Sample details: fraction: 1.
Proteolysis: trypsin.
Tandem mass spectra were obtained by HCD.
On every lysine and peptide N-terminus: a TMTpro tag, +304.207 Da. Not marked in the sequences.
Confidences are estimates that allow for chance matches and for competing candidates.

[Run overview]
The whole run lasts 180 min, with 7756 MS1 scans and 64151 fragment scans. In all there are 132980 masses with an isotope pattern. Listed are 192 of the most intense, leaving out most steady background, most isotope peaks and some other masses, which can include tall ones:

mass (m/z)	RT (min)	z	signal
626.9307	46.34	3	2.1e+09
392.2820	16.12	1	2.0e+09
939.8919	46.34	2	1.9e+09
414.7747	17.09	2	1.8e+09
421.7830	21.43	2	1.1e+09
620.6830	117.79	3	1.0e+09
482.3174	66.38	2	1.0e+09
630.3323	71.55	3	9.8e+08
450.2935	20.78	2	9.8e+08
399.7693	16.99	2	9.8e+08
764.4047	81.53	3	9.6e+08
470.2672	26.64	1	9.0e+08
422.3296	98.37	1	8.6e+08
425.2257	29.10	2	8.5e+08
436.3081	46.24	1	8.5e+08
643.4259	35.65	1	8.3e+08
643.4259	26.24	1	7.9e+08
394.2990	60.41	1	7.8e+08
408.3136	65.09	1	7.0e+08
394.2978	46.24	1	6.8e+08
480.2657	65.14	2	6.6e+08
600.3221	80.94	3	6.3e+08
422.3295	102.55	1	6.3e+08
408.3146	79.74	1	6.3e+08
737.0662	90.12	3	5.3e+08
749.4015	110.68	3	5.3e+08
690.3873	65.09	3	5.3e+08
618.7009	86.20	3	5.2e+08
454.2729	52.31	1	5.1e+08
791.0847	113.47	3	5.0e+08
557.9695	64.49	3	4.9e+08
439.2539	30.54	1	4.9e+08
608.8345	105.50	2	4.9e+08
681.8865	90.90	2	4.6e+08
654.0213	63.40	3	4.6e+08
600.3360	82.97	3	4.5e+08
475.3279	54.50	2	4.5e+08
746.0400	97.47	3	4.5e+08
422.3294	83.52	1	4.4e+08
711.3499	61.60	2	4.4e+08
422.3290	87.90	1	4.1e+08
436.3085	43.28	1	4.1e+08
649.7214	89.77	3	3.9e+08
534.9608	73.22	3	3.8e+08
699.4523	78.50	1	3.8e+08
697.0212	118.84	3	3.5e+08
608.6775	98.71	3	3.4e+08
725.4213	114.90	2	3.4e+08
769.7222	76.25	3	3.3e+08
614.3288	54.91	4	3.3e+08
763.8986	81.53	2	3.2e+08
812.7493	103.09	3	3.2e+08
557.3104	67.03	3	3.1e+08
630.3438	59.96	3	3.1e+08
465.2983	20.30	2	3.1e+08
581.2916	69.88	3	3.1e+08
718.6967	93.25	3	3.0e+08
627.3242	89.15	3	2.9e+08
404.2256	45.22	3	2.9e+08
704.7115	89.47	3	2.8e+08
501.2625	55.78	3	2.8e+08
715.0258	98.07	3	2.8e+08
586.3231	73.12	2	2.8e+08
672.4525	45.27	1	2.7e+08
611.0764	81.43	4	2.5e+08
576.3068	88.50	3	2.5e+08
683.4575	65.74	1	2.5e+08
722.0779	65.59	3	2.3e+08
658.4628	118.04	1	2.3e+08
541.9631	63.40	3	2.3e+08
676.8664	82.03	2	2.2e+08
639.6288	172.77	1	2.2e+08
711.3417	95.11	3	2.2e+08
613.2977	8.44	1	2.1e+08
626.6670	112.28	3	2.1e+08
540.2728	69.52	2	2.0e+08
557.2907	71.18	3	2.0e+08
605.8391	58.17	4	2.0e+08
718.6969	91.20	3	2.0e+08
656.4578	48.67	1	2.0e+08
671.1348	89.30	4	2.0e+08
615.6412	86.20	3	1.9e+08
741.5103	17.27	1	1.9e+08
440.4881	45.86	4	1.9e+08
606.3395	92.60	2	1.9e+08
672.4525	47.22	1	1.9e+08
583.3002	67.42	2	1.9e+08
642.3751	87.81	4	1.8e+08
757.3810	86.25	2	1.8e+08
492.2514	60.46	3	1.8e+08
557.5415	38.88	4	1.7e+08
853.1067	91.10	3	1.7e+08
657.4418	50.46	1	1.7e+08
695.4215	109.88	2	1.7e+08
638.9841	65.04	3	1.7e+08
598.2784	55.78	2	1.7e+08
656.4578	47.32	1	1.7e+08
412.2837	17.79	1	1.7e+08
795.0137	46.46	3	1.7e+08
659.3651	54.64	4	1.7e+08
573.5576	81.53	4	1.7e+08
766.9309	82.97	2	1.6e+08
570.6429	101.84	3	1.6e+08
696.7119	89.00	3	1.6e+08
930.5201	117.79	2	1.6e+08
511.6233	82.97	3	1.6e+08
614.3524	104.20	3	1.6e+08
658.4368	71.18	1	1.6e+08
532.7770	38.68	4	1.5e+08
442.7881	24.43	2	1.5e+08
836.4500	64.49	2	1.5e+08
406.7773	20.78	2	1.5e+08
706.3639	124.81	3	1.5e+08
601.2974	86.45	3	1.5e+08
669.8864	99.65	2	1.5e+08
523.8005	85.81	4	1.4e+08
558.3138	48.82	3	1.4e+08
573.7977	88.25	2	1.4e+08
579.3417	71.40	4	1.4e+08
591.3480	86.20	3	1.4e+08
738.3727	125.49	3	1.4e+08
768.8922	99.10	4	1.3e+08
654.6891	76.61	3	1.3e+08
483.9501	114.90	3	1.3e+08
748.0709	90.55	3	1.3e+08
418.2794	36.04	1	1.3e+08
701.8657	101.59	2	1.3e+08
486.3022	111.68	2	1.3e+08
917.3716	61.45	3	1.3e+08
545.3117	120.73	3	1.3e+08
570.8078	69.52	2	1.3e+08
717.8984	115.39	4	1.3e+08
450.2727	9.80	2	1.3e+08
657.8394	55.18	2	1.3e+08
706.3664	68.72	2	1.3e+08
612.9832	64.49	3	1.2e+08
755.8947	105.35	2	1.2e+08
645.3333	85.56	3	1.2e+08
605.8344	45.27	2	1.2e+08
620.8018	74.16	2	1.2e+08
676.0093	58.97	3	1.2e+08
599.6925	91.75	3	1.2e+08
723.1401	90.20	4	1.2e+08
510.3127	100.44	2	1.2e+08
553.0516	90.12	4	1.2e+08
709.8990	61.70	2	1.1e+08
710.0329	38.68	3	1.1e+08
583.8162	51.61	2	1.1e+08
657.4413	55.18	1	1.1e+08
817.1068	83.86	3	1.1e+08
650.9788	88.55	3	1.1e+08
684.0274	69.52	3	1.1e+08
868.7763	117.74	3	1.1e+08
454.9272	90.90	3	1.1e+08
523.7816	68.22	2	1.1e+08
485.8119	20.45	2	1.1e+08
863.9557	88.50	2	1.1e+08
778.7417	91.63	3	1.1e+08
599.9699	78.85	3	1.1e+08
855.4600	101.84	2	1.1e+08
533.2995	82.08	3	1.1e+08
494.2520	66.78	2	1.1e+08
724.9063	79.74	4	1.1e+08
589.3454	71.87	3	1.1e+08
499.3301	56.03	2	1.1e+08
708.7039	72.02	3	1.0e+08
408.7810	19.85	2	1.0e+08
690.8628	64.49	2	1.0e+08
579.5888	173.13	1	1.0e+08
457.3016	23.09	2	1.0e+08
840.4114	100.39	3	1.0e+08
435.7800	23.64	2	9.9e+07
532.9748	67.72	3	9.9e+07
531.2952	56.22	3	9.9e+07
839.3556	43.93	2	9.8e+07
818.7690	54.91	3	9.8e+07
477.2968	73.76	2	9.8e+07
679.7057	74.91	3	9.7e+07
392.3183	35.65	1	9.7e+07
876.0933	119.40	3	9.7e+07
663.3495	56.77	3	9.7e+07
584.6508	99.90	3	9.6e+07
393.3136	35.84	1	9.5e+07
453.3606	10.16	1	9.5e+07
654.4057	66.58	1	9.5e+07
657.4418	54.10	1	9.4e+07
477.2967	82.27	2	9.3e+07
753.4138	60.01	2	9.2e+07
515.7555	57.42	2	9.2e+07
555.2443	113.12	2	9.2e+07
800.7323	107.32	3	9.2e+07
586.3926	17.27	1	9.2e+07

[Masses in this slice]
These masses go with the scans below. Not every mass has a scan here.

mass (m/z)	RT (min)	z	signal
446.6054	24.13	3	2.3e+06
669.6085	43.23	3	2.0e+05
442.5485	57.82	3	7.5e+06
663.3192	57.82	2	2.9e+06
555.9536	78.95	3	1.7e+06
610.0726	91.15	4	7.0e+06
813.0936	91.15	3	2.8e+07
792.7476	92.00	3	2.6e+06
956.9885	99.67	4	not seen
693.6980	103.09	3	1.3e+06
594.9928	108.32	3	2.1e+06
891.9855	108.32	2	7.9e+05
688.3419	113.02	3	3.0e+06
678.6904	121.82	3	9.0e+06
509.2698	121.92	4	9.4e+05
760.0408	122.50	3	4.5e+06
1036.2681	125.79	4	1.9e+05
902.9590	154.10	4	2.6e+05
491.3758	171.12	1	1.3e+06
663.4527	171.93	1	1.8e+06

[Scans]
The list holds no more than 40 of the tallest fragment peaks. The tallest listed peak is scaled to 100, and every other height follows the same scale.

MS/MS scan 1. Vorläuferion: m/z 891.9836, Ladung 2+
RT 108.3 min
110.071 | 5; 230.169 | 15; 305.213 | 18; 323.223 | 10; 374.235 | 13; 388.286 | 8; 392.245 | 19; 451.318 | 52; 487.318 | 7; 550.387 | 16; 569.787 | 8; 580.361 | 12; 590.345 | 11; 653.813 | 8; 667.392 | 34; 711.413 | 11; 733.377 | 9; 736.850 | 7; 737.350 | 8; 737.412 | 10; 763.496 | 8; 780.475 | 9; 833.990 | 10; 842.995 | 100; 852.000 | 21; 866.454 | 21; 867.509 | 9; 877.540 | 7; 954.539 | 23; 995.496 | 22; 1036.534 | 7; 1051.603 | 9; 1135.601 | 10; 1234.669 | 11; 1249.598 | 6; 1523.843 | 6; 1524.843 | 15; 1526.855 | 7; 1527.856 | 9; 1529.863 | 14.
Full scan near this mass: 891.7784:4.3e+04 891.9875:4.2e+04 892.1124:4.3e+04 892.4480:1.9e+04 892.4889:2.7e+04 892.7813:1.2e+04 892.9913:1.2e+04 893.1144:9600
Marked peaks: 451.318 y1, 550.387 y2, 763.496 y5, 877.540 y6, 1051.603 y8, 487.318 b2-H3PO4, 1036.534 b8-H3PO4, 1135.601 b9-H3PO4, 1234.669 b10-H3PO4, 842.995 precursor-H3PO4^2+, 305.213 intact tag
Assignment: S(ph)LFSSNGGVVK
How sure: 0.80
Could also be: SLFS(ph)SNGGVVK [0.10]; SLFSS(ph)NGGVVK [0.05]
The site of the modification is ambiguous.

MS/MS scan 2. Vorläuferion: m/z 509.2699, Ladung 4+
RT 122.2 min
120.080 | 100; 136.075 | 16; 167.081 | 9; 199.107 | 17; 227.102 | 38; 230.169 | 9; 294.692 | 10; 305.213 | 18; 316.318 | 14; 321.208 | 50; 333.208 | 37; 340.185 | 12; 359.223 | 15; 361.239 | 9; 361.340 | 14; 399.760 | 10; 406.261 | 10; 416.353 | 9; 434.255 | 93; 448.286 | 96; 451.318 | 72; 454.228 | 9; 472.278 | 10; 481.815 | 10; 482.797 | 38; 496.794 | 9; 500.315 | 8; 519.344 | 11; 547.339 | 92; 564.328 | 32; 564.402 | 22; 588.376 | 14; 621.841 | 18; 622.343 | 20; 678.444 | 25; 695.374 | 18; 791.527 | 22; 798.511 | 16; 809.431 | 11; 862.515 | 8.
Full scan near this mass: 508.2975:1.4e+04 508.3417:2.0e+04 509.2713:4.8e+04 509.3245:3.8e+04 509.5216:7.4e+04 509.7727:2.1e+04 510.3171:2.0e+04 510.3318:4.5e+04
Marked peaks: 451.318 y1, 588.376 y2, 294.692 y2^2+, 798.511 y4, 399.760 y4^2+, 448.286 y5^2+, 434.255 b1, 547.339 b2, 809.431 b4, 482.797 y6-H3PO4^2+, 564.328 y7-H3PO4^2+, 621.841 y8-H3PO4^2+, 695.374 y9-H3PO4^2+, 406.261 a1, 519.344 a2, 120.080 imm F, 136.075 imm Y, 305.213 intact tag, 622.343 y8-H3PO4^2+ isotope
Assignment: ELFDYS(ph)PPLHK
How sure: 0.99

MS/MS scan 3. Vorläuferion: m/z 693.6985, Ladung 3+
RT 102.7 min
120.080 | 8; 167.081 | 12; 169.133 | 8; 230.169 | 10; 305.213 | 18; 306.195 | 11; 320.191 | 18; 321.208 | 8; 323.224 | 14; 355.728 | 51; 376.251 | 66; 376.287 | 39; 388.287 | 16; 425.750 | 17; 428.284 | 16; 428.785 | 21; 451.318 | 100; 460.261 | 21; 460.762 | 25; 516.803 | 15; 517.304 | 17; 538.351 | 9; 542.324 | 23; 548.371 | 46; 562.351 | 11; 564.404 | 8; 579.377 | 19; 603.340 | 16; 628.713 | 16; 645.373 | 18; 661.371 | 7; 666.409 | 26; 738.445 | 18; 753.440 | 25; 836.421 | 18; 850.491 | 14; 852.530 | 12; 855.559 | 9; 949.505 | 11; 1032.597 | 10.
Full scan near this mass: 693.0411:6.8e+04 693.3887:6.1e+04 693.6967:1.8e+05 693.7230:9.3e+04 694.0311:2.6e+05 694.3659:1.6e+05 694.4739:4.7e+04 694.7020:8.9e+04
Marked peaks: 451.318 y1, 579.377 y2, 666.409 y3, 753.440 y4, 850.491 y5, 425.750 y5^2+, 376.251 b1, 836.421 b5, 949.505 b6, 562.351 y2-NH3, 460.261 y6-H3PO4^2+, 1032.597 y7-H3PO4, 516.803 y7-H3PO4^2+, 542.324 b3-H3PO4, 738.445 b5-H3PO4, 305.213 intact tag, 517.304 y7-H3PO4^2+ isotope
Assignment: APS(ph)PVLLS(ph)PSSQK
How sure: 0.99

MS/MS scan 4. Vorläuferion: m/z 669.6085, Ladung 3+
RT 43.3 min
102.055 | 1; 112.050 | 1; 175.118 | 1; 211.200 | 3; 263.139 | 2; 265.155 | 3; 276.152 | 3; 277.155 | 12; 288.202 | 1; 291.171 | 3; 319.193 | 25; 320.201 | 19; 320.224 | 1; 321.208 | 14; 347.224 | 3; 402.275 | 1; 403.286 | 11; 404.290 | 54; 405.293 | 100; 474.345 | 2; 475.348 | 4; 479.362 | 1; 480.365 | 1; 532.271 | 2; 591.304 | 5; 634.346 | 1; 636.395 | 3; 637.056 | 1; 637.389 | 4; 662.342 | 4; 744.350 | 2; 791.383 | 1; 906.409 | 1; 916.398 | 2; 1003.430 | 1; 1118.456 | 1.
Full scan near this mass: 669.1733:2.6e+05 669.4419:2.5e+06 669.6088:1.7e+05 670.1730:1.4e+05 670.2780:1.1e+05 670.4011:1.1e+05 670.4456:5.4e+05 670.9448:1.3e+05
Marked peaks: 175.118 y1, 288.202 y2, 532.271 y4, 591.304 b3, 662.342 b4, 791.383 b5, 906.409 b6, 744.350 y6-H3PO4, 916.398 y8-H3PO4, 1003.430 y9-H3PO4, 1118.456 y10-H3PO4, 634.346 a4, 102.055 imm E
Assignment: DNGAEDSGDT(ph)EDELR
How sure: 0.75
Could also be: DNGAEDS(ph)GDTEDELR [0.15]
The site of the modification is ambiguous.

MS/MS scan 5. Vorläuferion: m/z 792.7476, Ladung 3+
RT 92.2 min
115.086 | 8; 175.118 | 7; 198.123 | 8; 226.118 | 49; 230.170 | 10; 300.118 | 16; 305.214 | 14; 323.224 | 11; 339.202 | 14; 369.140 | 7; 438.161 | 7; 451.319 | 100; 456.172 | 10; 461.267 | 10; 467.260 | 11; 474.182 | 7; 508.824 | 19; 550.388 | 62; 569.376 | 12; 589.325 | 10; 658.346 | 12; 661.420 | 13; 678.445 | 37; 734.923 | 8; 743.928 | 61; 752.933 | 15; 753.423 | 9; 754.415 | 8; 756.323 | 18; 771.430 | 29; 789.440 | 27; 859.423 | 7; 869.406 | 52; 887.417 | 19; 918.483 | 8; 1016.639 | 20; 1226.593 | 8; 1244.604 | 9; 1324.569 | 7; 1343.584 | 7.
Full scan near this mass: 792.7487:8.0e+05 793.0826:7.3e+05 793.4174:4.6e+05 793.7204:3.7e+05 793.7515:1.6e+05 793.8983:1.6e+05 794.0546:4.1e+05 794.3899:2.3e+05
Marked peaks: 451.319 y1, 550.388 y2, 678.445 y3, 1016.639 y6, 508.824 y6^2+, 887.417 b5, 661.420 y3-NH3, 461.267 b2-H3PO4, 589.325 b3-H3PO4, 756.323 b4-H2O, 789.440 b5-H3PO4, 869.406 b5-H2O, 859.423 a5, 198.123 PQ-CO internal, 226.118 PQ internal, 300.118 PSD internal, 339.202 PQL internal, 467.260 PQLQ internal, 474.182 PSDSS internal, 305.214 intact tag
Assignment: SS(ph)QSLPSDSSPQLQVK
How sure: 0.65
Could also be: S(ph)SQSLPSDSSPQLQVK [0.25]
The site of the modification is ambiguous.

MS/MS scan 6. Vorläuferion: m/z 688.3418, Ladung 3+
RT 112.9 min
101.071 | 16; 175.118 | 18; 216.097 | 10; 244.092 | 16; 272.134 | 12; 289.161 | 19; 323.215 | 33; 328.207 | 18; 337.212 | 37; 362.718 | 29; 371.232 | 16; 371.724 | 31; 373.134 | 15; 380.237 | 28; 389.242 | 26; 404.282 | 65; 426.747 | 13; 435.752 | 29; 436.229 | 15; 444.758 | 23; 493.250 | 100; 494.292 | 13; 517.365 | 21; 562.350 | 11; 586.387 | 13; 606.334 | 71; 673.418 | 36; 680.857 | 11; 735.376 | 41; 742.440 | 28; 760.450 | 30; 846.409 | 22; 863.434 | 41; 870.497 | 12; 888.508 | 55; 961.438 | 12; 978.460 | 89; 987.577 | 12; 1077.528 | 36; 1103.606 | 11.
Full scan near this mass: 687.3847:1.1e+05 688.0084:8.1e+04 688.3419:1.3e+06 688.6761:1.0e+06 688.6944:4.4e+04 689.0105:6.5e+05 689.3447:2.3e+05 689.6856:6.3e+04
Marked peaks: 175.118 y1, 289.161 y2, 436.229 y3, 493.250 y4, 606.334 y5, 735.376 y6, 863.434 y7, 978.460 y8, 1077.528 y9, 404.282 b1, 517.365 b2, 272.134 y2-NH3, 846.409 y7-NH3, 961.438 y8-NH3, 586.387 b3-H3PO4, 673.418 b4-H3PO4, 760.450 b5-H3PO4, 888.508 b6-H3PO4, 987.577 b7-H3PO4, 216.097 SQ internal, 244.092 DQ internal, 373.134 DQE internal, 101.071 imm Q
Assignment: VIS(ph)SSQVDQEIGFNR
How sure: 0.70
Could also be: VISS(ph)SQVDQEIGFNR [0.25]
The site of the modification is ambiguous.

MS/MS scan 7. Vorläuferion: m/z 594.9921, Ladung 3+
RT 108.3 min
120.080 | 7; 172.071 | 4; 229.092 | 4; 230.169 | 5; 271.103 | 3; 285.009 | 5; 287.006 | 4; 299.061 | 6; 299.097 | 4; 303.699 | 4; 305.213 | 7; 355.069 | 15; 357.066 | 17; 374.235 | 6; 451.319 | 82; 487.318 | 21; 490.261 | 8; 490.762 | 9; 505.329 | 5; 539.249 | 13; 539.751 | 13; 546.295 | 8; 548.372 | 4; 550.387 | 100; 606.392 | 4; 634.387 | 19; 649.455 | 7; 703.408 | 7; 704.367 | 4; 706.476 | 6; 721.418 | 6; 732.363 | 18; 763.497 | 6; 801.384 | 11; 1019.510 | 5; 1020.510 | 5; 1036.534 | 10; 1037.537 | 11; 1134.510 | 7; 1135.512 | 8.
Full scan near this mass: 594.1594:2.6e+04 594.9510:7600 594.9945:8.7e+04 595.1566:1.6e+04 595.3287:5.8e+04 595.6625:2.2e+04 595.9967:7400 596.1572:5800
Marked peaks: 451.319 y1, 550.387 y2, 649.455 y3, 706.476 y4, 763.497 y5, 732.363 b3, 1134.510 b8, 487.318 b2-H3PO4, 634.387 b3-H3PO4, 721.418 b4-H3PO4, 801.384 b4-H2O, 1036.534 b8-H3PO4, 704.367 a3, 172.071 NG internal, 229.092 NGG internal, 120.080 imm F, 305.213 intact tag, 1037.537 b8-H3PO4 isotope, 1135.512 b8 isotope
Assignment: S(ph)LFSSNGGVVK
How sure: 0.98

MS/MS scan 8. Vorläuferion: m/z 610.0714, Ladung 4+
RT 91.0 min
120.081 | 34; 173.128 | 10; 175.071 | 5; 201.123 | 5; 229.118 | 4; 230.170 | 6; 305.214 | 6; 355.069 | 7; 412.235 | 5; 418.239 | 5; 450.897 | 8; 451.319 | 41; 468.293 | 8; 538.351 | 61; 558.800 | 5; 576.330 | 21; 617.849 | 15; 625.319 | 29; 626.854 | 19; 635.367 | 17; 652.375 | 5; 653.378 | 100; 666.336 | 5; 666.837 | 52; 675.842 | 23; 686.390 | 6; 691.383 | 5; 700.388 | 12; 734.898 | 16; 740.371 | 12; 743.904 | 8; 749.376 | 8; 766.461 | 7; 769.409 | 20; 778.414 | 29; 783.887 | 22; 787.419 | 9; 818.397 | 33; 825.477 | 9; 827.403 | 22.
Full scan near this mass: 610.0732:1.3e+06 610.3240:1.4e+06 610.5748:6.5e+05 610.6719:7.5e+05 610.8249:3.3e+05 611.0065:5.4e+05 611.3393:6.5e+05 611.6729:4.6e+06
Marked peaks: 451.319 y1, 538.351 y2, 653.378 y3, 766.461 y4, 625.319 b5^2+, 675.842 b6^2+, 749.376 b7^2+, 635.367 y3-H2O, 468.293 b3-H3PO4^2+, 558.800 b4-H2O^2+, 576.330 b5-H3PO4^2+, 626.854 b6-H3PO4^2+, 666.837 b6-H2O^2+, 700.388 b7-H3PO4^2+, 740.371 b7-H2O^2+, 743.904 b8-H3PO4^2+, 783.887 b8-H2O^2+, 787.419 b9-H3PO4^2+, 827.403 b9-H2O^2+, 173.128 SI-CO internal, 175.071 SS internal, 201.123 SI internal, 229.118 ID internal, 120.081 imm F, 305.214 intact tag
Assignment: KS(ph)ETDTFSSIDSK
How sure: 0.90
Could also be: KSET(ph)DTFSSIDSK [0.05]
The site of the modification is ambiguous.

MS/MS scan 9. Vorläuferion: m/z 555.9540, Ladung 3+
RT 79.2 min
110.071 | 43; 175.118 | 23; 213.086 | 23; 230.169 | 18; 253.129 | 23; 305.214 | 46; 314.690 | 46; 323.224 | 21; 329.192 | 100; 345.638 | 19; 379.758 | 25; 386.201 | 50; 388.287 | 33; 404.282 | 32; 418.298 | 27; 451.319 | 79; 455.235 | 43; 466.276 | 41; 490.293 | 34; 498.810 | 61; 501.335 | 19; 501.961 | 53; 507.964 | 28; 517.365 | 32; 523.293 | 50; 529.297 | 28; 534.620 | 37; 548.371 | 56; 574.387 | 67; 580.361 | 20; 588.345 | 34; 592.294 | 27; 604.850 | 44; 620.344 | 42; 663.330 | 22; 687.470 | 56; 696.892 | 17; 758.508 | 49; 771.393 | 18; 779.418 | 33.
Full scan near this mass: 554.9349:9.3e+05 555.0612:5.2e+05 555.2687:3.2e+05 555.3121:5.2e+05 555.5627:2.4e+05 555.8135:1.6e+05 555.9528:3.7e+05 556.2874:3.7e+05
Marked peaks: 175.118 y1, 329.192 y3, 345.638 y6^2+, 418.298 b1, 517.365 b2, 574.387 b3, 687.470 b4, 758.508 b5, 455.235 y5-H3PO4, 592.294 y6-H3PO4, 663.330 y7-H3PO4, 620.344 b10-H3PO4^2+, 523.293 precursor-H3PO4^3+, 534.620 precursor-CH4SO^3+, 110.071 imm H, 305.214 intact tag
Assignment: LVGLAM(ox)AHGS(ph)PGR
How sure: 0.98

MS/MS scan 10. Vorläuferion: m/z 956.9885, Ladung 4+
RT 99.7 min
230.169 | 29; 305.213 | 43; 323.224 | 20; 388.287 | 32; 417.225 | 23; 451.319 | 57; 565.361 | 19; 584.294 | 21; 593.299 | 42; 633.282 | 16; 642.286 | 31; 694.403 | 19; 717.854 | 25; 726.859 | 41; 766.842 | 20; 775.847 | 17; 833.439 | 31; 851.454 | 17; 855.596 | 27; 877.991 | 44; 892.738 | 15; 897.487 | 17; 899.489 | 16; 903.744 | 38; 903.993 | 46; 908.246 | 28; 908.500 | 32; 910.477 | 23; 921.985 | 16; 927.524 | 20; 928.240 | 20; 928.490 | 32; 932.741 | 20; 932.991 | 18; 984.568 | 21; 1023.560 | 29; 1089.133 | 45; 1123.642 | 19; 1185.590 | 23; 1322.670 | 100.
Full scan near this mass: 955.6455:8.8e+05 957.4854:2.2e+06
Marked peaks: 451.319 y1, 565.361 y2, 694.403 y3, 910.477 y5, 1023.560 y6, 1322.670 y9, 877.991 y10^2+, 927.524 y11^2+, 1089.133 y14^2+, 642.286 b8^2+, 1123.642 y15-H3PO4^2+, 833.439 b5-H3PO4, 417.225 b5-H3PO4^2+, 1185.590 b8-H3PO4, 593.299 b8-H3PO4^2+, 633.282 b8-H2O^2+, 775.847 b11-H3PO4^2+, 855.596 PLLVK internal, 305.213 intact tag
Assignment: RTSS(ph)DHTNPTS(ph)PLLVKPSDLSEENK
How sure: 0.40
Could also be: RTS(ph)SDHTNPTS(ph)PLLVKPSDLSEENK [0.30]; RT(ph)SSDHTNPTS(ph)PLLVKPSDLSEENK [0.15]; RTSSDHT(ph)NPTS(ph)PLLVKPSDLSEENK [0.10]
The site of the modification is ambiguous.

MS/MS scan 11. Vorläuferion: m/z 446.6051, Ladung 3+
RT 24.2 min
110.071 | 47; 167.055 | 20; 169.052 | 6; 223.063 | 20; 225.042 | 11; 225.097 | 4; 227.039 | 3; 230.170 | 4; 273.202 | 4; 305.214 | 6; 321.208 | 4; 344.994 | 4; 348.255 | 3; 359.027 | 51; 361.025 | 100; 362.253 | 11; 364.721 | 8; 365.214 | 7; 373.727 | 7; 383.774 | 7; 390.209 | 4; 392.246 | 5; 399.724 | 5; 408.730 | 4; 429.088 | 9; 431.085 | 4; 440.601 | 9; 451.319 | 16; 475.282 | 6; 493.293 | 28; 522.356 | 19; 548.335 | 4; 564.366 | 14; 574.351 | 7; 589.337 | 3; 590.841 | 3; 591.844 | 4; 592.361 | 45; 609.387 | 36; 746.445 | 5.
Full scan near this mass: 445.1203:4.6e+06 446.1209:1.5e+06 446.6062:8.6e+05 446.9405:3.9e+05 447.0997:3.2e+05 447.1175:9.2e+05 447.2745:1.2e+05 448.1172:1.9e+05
Marked peaks: 451.319 y1, 522.356 y2, 609.387 y3, 746.445 y4, 373.727 y4^2+, 392.246 b1, 493.293 b2, 592.361 b3, 365.214 b4^2+, 408.730 b5^2+, 364.721 y4-H2O^2+, 475.282 b2-H2O, 574.351 b3-H2O, 399.724 b5-H2O^2+, 564.366 a3, 440.601 precursor-H2O^3+, 225.097 HS internal, 110.071 imm H, 305.214 intact tag
Assignment: STVHSAK
How sure: 0.99

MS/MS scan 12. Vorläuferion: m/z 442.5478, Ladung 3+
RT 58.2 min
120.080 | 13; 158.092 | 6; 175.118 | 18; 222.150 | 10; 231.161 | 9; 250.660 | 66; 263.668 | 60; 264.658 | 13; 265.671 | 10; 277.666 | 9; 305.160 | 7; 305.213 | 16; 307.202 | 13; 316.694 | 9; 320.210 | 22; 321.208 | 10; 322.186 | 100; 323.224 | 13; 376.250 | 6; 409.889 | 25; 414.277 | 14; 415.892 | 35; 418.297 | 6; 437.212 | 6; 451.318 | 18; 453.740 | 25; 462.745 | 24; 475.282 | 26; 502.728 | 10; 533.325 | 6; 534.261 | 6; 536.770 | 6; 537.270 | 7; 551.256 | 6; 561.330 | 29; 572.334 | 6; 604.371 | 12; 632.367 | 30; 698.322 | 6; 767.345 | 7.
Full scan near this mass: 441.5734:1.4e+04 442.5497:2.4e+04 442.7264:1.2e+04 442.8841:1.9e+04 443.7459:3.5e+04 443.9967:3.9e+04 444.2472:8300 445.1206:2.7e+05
Marked peaks: 175.118 y1, 322.186 y2, 437.212 y3, 551.256 y4, 698.322 y5, 231.161 b1^2+, 502.728 b5^2+, 158.092 y1-NH3, 305.160 y2-NH3, 767.345 y6-H3PO4, 265.671 b2-H3PO4^2+, 453.740 b5-H3PO4^2+, 409.889 precursor-H3PO4^3+, 120.080 imm F, 305.213 intact tag
Assignment: RS(ph)FNDFR
How sure: 0.99

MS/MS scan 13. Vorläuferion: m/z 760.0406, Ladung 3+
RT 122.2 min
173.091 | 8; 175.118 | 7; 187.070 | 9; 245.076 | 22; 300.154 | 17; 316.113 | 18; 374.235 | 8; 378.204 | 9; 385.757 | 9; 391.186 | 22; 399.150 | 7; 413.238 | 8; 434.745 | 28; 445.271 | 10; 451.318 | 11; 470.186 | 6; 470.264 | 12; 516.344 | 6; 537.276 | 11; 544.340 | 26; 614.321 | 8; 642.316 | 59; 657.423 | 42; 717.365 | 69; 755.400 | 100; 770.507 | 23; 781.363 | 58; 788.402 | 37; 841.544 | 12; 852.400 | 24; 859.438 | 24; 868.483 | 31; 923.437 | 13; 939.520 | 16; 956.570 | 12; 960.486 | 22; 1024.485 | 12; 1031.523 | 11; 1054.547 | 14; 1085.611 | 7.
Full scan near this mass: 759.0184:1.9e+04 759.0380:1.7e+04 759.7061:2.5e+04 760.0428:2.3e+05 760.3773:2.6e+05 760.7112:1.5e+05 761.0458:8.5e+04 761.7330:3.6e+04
Marked peaks: 175.118 y1, 537.276 y4, 781.363 y6, 391.186 y6^2+, 852.400 y7, 923.437 y8, 1024.485 y9, 642.316 b3, 755.400 b4, 868.483 b5, 939.520 b6, 1054.547 b7, 717.365 y6-CH4SO, 788.402 y7-CH4SO, 859.438 y8-CH4SO, 960.486 y9-CH4SO, 1031.523 y10-CH4SO, 445.271 b2-H3PO4, 544.340 b3-H3PO4, 657.423 b4-H3PO4, 770.507 b5-H3PO4, 841.544 b6-H3PO4, 956.570 b7-H3PO4, 1085.611 b8-H3PO4, 614.321 a3, 173.091 AT internal, 187.070 AD internal, 245.076 DE internal, 300.154 LAD internal, 316.113 ADE internal, 413.238 LLAD internal
Assignment: S(ph)AVLLADEATAAPM(ox)FTNR
How sure: 0.98

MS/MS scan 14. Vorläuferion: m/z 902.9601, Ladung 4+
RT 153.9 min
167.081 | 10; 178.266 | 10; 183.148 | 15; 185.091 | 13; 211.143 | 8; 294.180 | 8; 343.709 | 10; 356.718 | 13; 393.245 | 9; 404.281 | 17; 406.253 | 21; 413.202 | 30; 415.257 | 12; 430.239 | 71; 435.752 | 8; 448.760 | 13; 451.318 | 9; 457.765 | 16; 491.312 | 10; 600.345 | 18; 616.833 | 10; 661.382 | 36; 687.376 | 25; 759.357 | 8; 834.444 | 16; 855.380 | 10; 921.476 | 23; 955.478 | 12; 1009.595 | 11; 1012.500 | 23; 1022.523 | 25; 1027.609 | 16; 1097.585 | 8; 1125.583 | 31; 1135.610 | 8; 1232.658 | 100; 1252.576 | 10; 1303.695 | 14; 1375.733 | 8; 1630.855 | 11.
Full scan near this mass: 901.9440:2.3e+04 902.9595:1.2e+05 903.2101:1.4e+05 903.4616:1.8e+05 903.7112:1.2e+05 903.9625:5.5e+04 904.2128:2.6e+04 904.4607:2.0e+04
Marked peaks: 430.239 y4, 600.345 y6, 687.376 y7, 834.444 y8, 921.476 y9, 1022.523 y10, 1135.610 y11, 1232.658 y12, 616.833 y12^2+, 1303.695 y13, 404.281 b1, 491.312 b2, 759.357 b4, 955.478 b6, 1012.500 b7, 1125.583 b8, 661.382 b4-H3PO4, 1027.609 b8-H3PO4, 1097.585 a8, 167.081 PS-H2O internal, 183.148 LP-CO internal, 185.091 PS internal, 211.143 LP internal, 413.202 PSID internal
Assignment: VSTS(ph)PVGLPSIDPSGNSPSAAAPLTSFSGIPGTR
How sure: 0.65
Could also be: VST(ph)SPVGLPSIDPSGNSPSAAAPLTSFSGIPGTR [0.20]
The site of the modification is ambiguous.

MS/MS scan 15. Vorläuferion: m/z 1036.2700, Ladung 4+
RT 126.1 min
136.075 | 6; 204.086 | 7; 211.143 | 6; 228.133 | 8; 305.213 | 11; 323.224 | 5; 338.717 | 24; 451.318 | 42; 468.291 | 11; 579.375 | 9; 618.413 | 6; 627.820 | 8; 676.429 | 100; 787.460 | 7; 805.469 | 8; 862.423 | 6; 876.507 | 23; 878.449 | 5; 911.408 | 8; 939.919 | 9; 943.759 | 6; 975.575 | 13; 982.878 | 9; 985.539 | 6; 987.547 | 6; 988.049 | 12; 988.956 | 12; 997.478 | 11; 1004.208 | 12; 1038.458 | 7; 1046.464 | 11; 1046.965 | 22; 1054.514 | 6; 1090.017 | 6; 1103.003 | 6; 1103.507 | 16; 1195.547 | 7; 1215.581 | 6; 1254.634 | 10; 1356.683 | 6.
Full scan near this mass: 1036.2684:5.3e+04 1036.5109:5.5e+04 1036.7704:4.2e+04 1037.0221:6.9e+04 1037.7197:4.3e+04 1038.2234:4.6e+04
Marked peaks: 451.318 y1, 579.375 y2, 676.429 y3, 338.717 y3^2+, 805.469 y4, 876.507 y5, 975.575 y6, 878.449 b5, 988.956 b15^2+, 1046.464 b16^2+, 1103.003 b17^2+, 787.460 y4-H2O, 1054.514 b7-H2O, 1254.634 b9-H3PO4, 627.820 b9-H3PO4^2+, 997.478 b16-H3PO4^2+, 1195.547 b19-NH3^2+, 228.133 LN internal, 136.075 imm Y, 305.213 intact tag, 1046.965 b16^2+ isotope, 1103.507 b17^2+ isotope
Assignment: TTQENGHIS(ph)PENQGVDITTYQELNLVAEPQK
How sure: 0.70

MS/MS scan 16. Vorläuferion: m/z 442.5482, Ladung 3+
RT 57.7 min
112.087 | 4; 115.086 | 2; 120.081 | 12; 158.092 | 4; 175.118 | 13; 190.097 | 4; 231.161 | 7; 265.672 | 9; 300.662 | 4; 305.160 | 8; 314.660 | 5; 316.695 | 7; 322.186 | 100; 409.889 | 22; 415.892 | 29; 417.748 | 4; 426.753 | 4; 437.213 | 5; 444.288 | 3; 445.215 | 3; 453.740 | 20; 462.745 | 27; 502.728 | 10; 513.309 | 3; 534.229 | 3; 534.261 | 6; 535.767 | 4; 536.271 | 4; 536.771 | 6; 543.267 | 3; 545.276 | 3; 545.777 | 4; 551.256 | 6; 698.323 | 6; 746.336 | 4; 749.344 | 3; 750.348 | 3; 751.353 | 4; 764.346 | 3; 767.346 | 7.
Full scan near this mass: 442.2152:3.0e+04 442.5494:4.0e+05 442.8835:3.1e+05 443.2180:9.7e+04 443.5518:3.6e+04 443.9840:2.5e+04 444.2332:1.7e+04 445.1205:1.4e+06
The same precursor as scan 12. The peaks in common include that scan's b1^2+, b5^2+, y1, y2, y3, y4 and y5.
Marked peaks: 175.118 y1, 322.186 y2, 437.213 y3, 551.256 y4, 698.323 y5, 231.161 b1^2+, 314.660 b2^2+, 445.215 b4^2+, 502.728 b5^2+, 158.092 y1-NH3, 305.160 y2-NH3, 534.229 y4-NH3, 767.346 y6-H3PO4, 265.672 b2-H3PO4^2+, 453.740 b5-H3PO4^2+, 409.889 precursor-H3PO4^3+, 112.087 imm R-NH3, 120.081 imm F
Assignment: RS(ph)FNDFR
How sure: 0.99

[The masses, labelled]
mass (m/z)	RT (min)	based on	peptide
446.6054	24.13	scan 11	STVHSAK
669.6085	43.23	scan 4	DNGAEDSGDT(ph)EDELR (site uncertain)
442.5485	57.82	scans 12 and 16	RS(ph)FNDFR
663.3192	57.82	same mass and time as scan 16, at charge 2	RS(ph)FNDFR
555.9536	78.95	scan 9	LVGLAM(ox)AHGS(ph)PGR
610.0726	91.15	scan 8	KS(ph)ETDTFSSIDSK (site uncertain)
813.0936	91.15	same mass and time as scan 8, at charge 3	KS(ph)ETDTFSSIDSK (site uncertain)
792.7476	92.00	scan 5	SS(ph)QSLPSDSSPQLQVK (site uncertain)
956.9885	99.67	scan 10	RTSS(ph)DHTNPTS(ph)PLLVKPSDLSEENK (site uncertain)
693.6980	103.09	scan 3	APS(ph)PVLLS(ph)PSSQK
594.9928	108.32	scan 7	S(ph)LFSSNGGVVK
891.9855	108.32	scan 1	S(ph)LFSSNGGVVK (site uncertain)
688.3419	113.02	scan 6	VIS(ph)SSQVDQEIGFNR (site uncertain)
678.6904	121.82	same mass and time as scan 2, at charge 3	ELFDYS(ph)PPLHK
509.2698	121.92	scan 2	ELFDYS(ph)PPLHK
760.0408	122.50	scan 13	S(ph)AVLLADEATAAPM(ox)FTNR
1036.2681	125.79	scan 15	TTQENGHIS(ph)PENQGVDITTYQELNLVAEPQK (uncertain)
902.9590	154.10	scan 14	VSTS(ph)PVGLPSIDPSGNSPSAAAPLTSFSGIPGTR (site uncertain)
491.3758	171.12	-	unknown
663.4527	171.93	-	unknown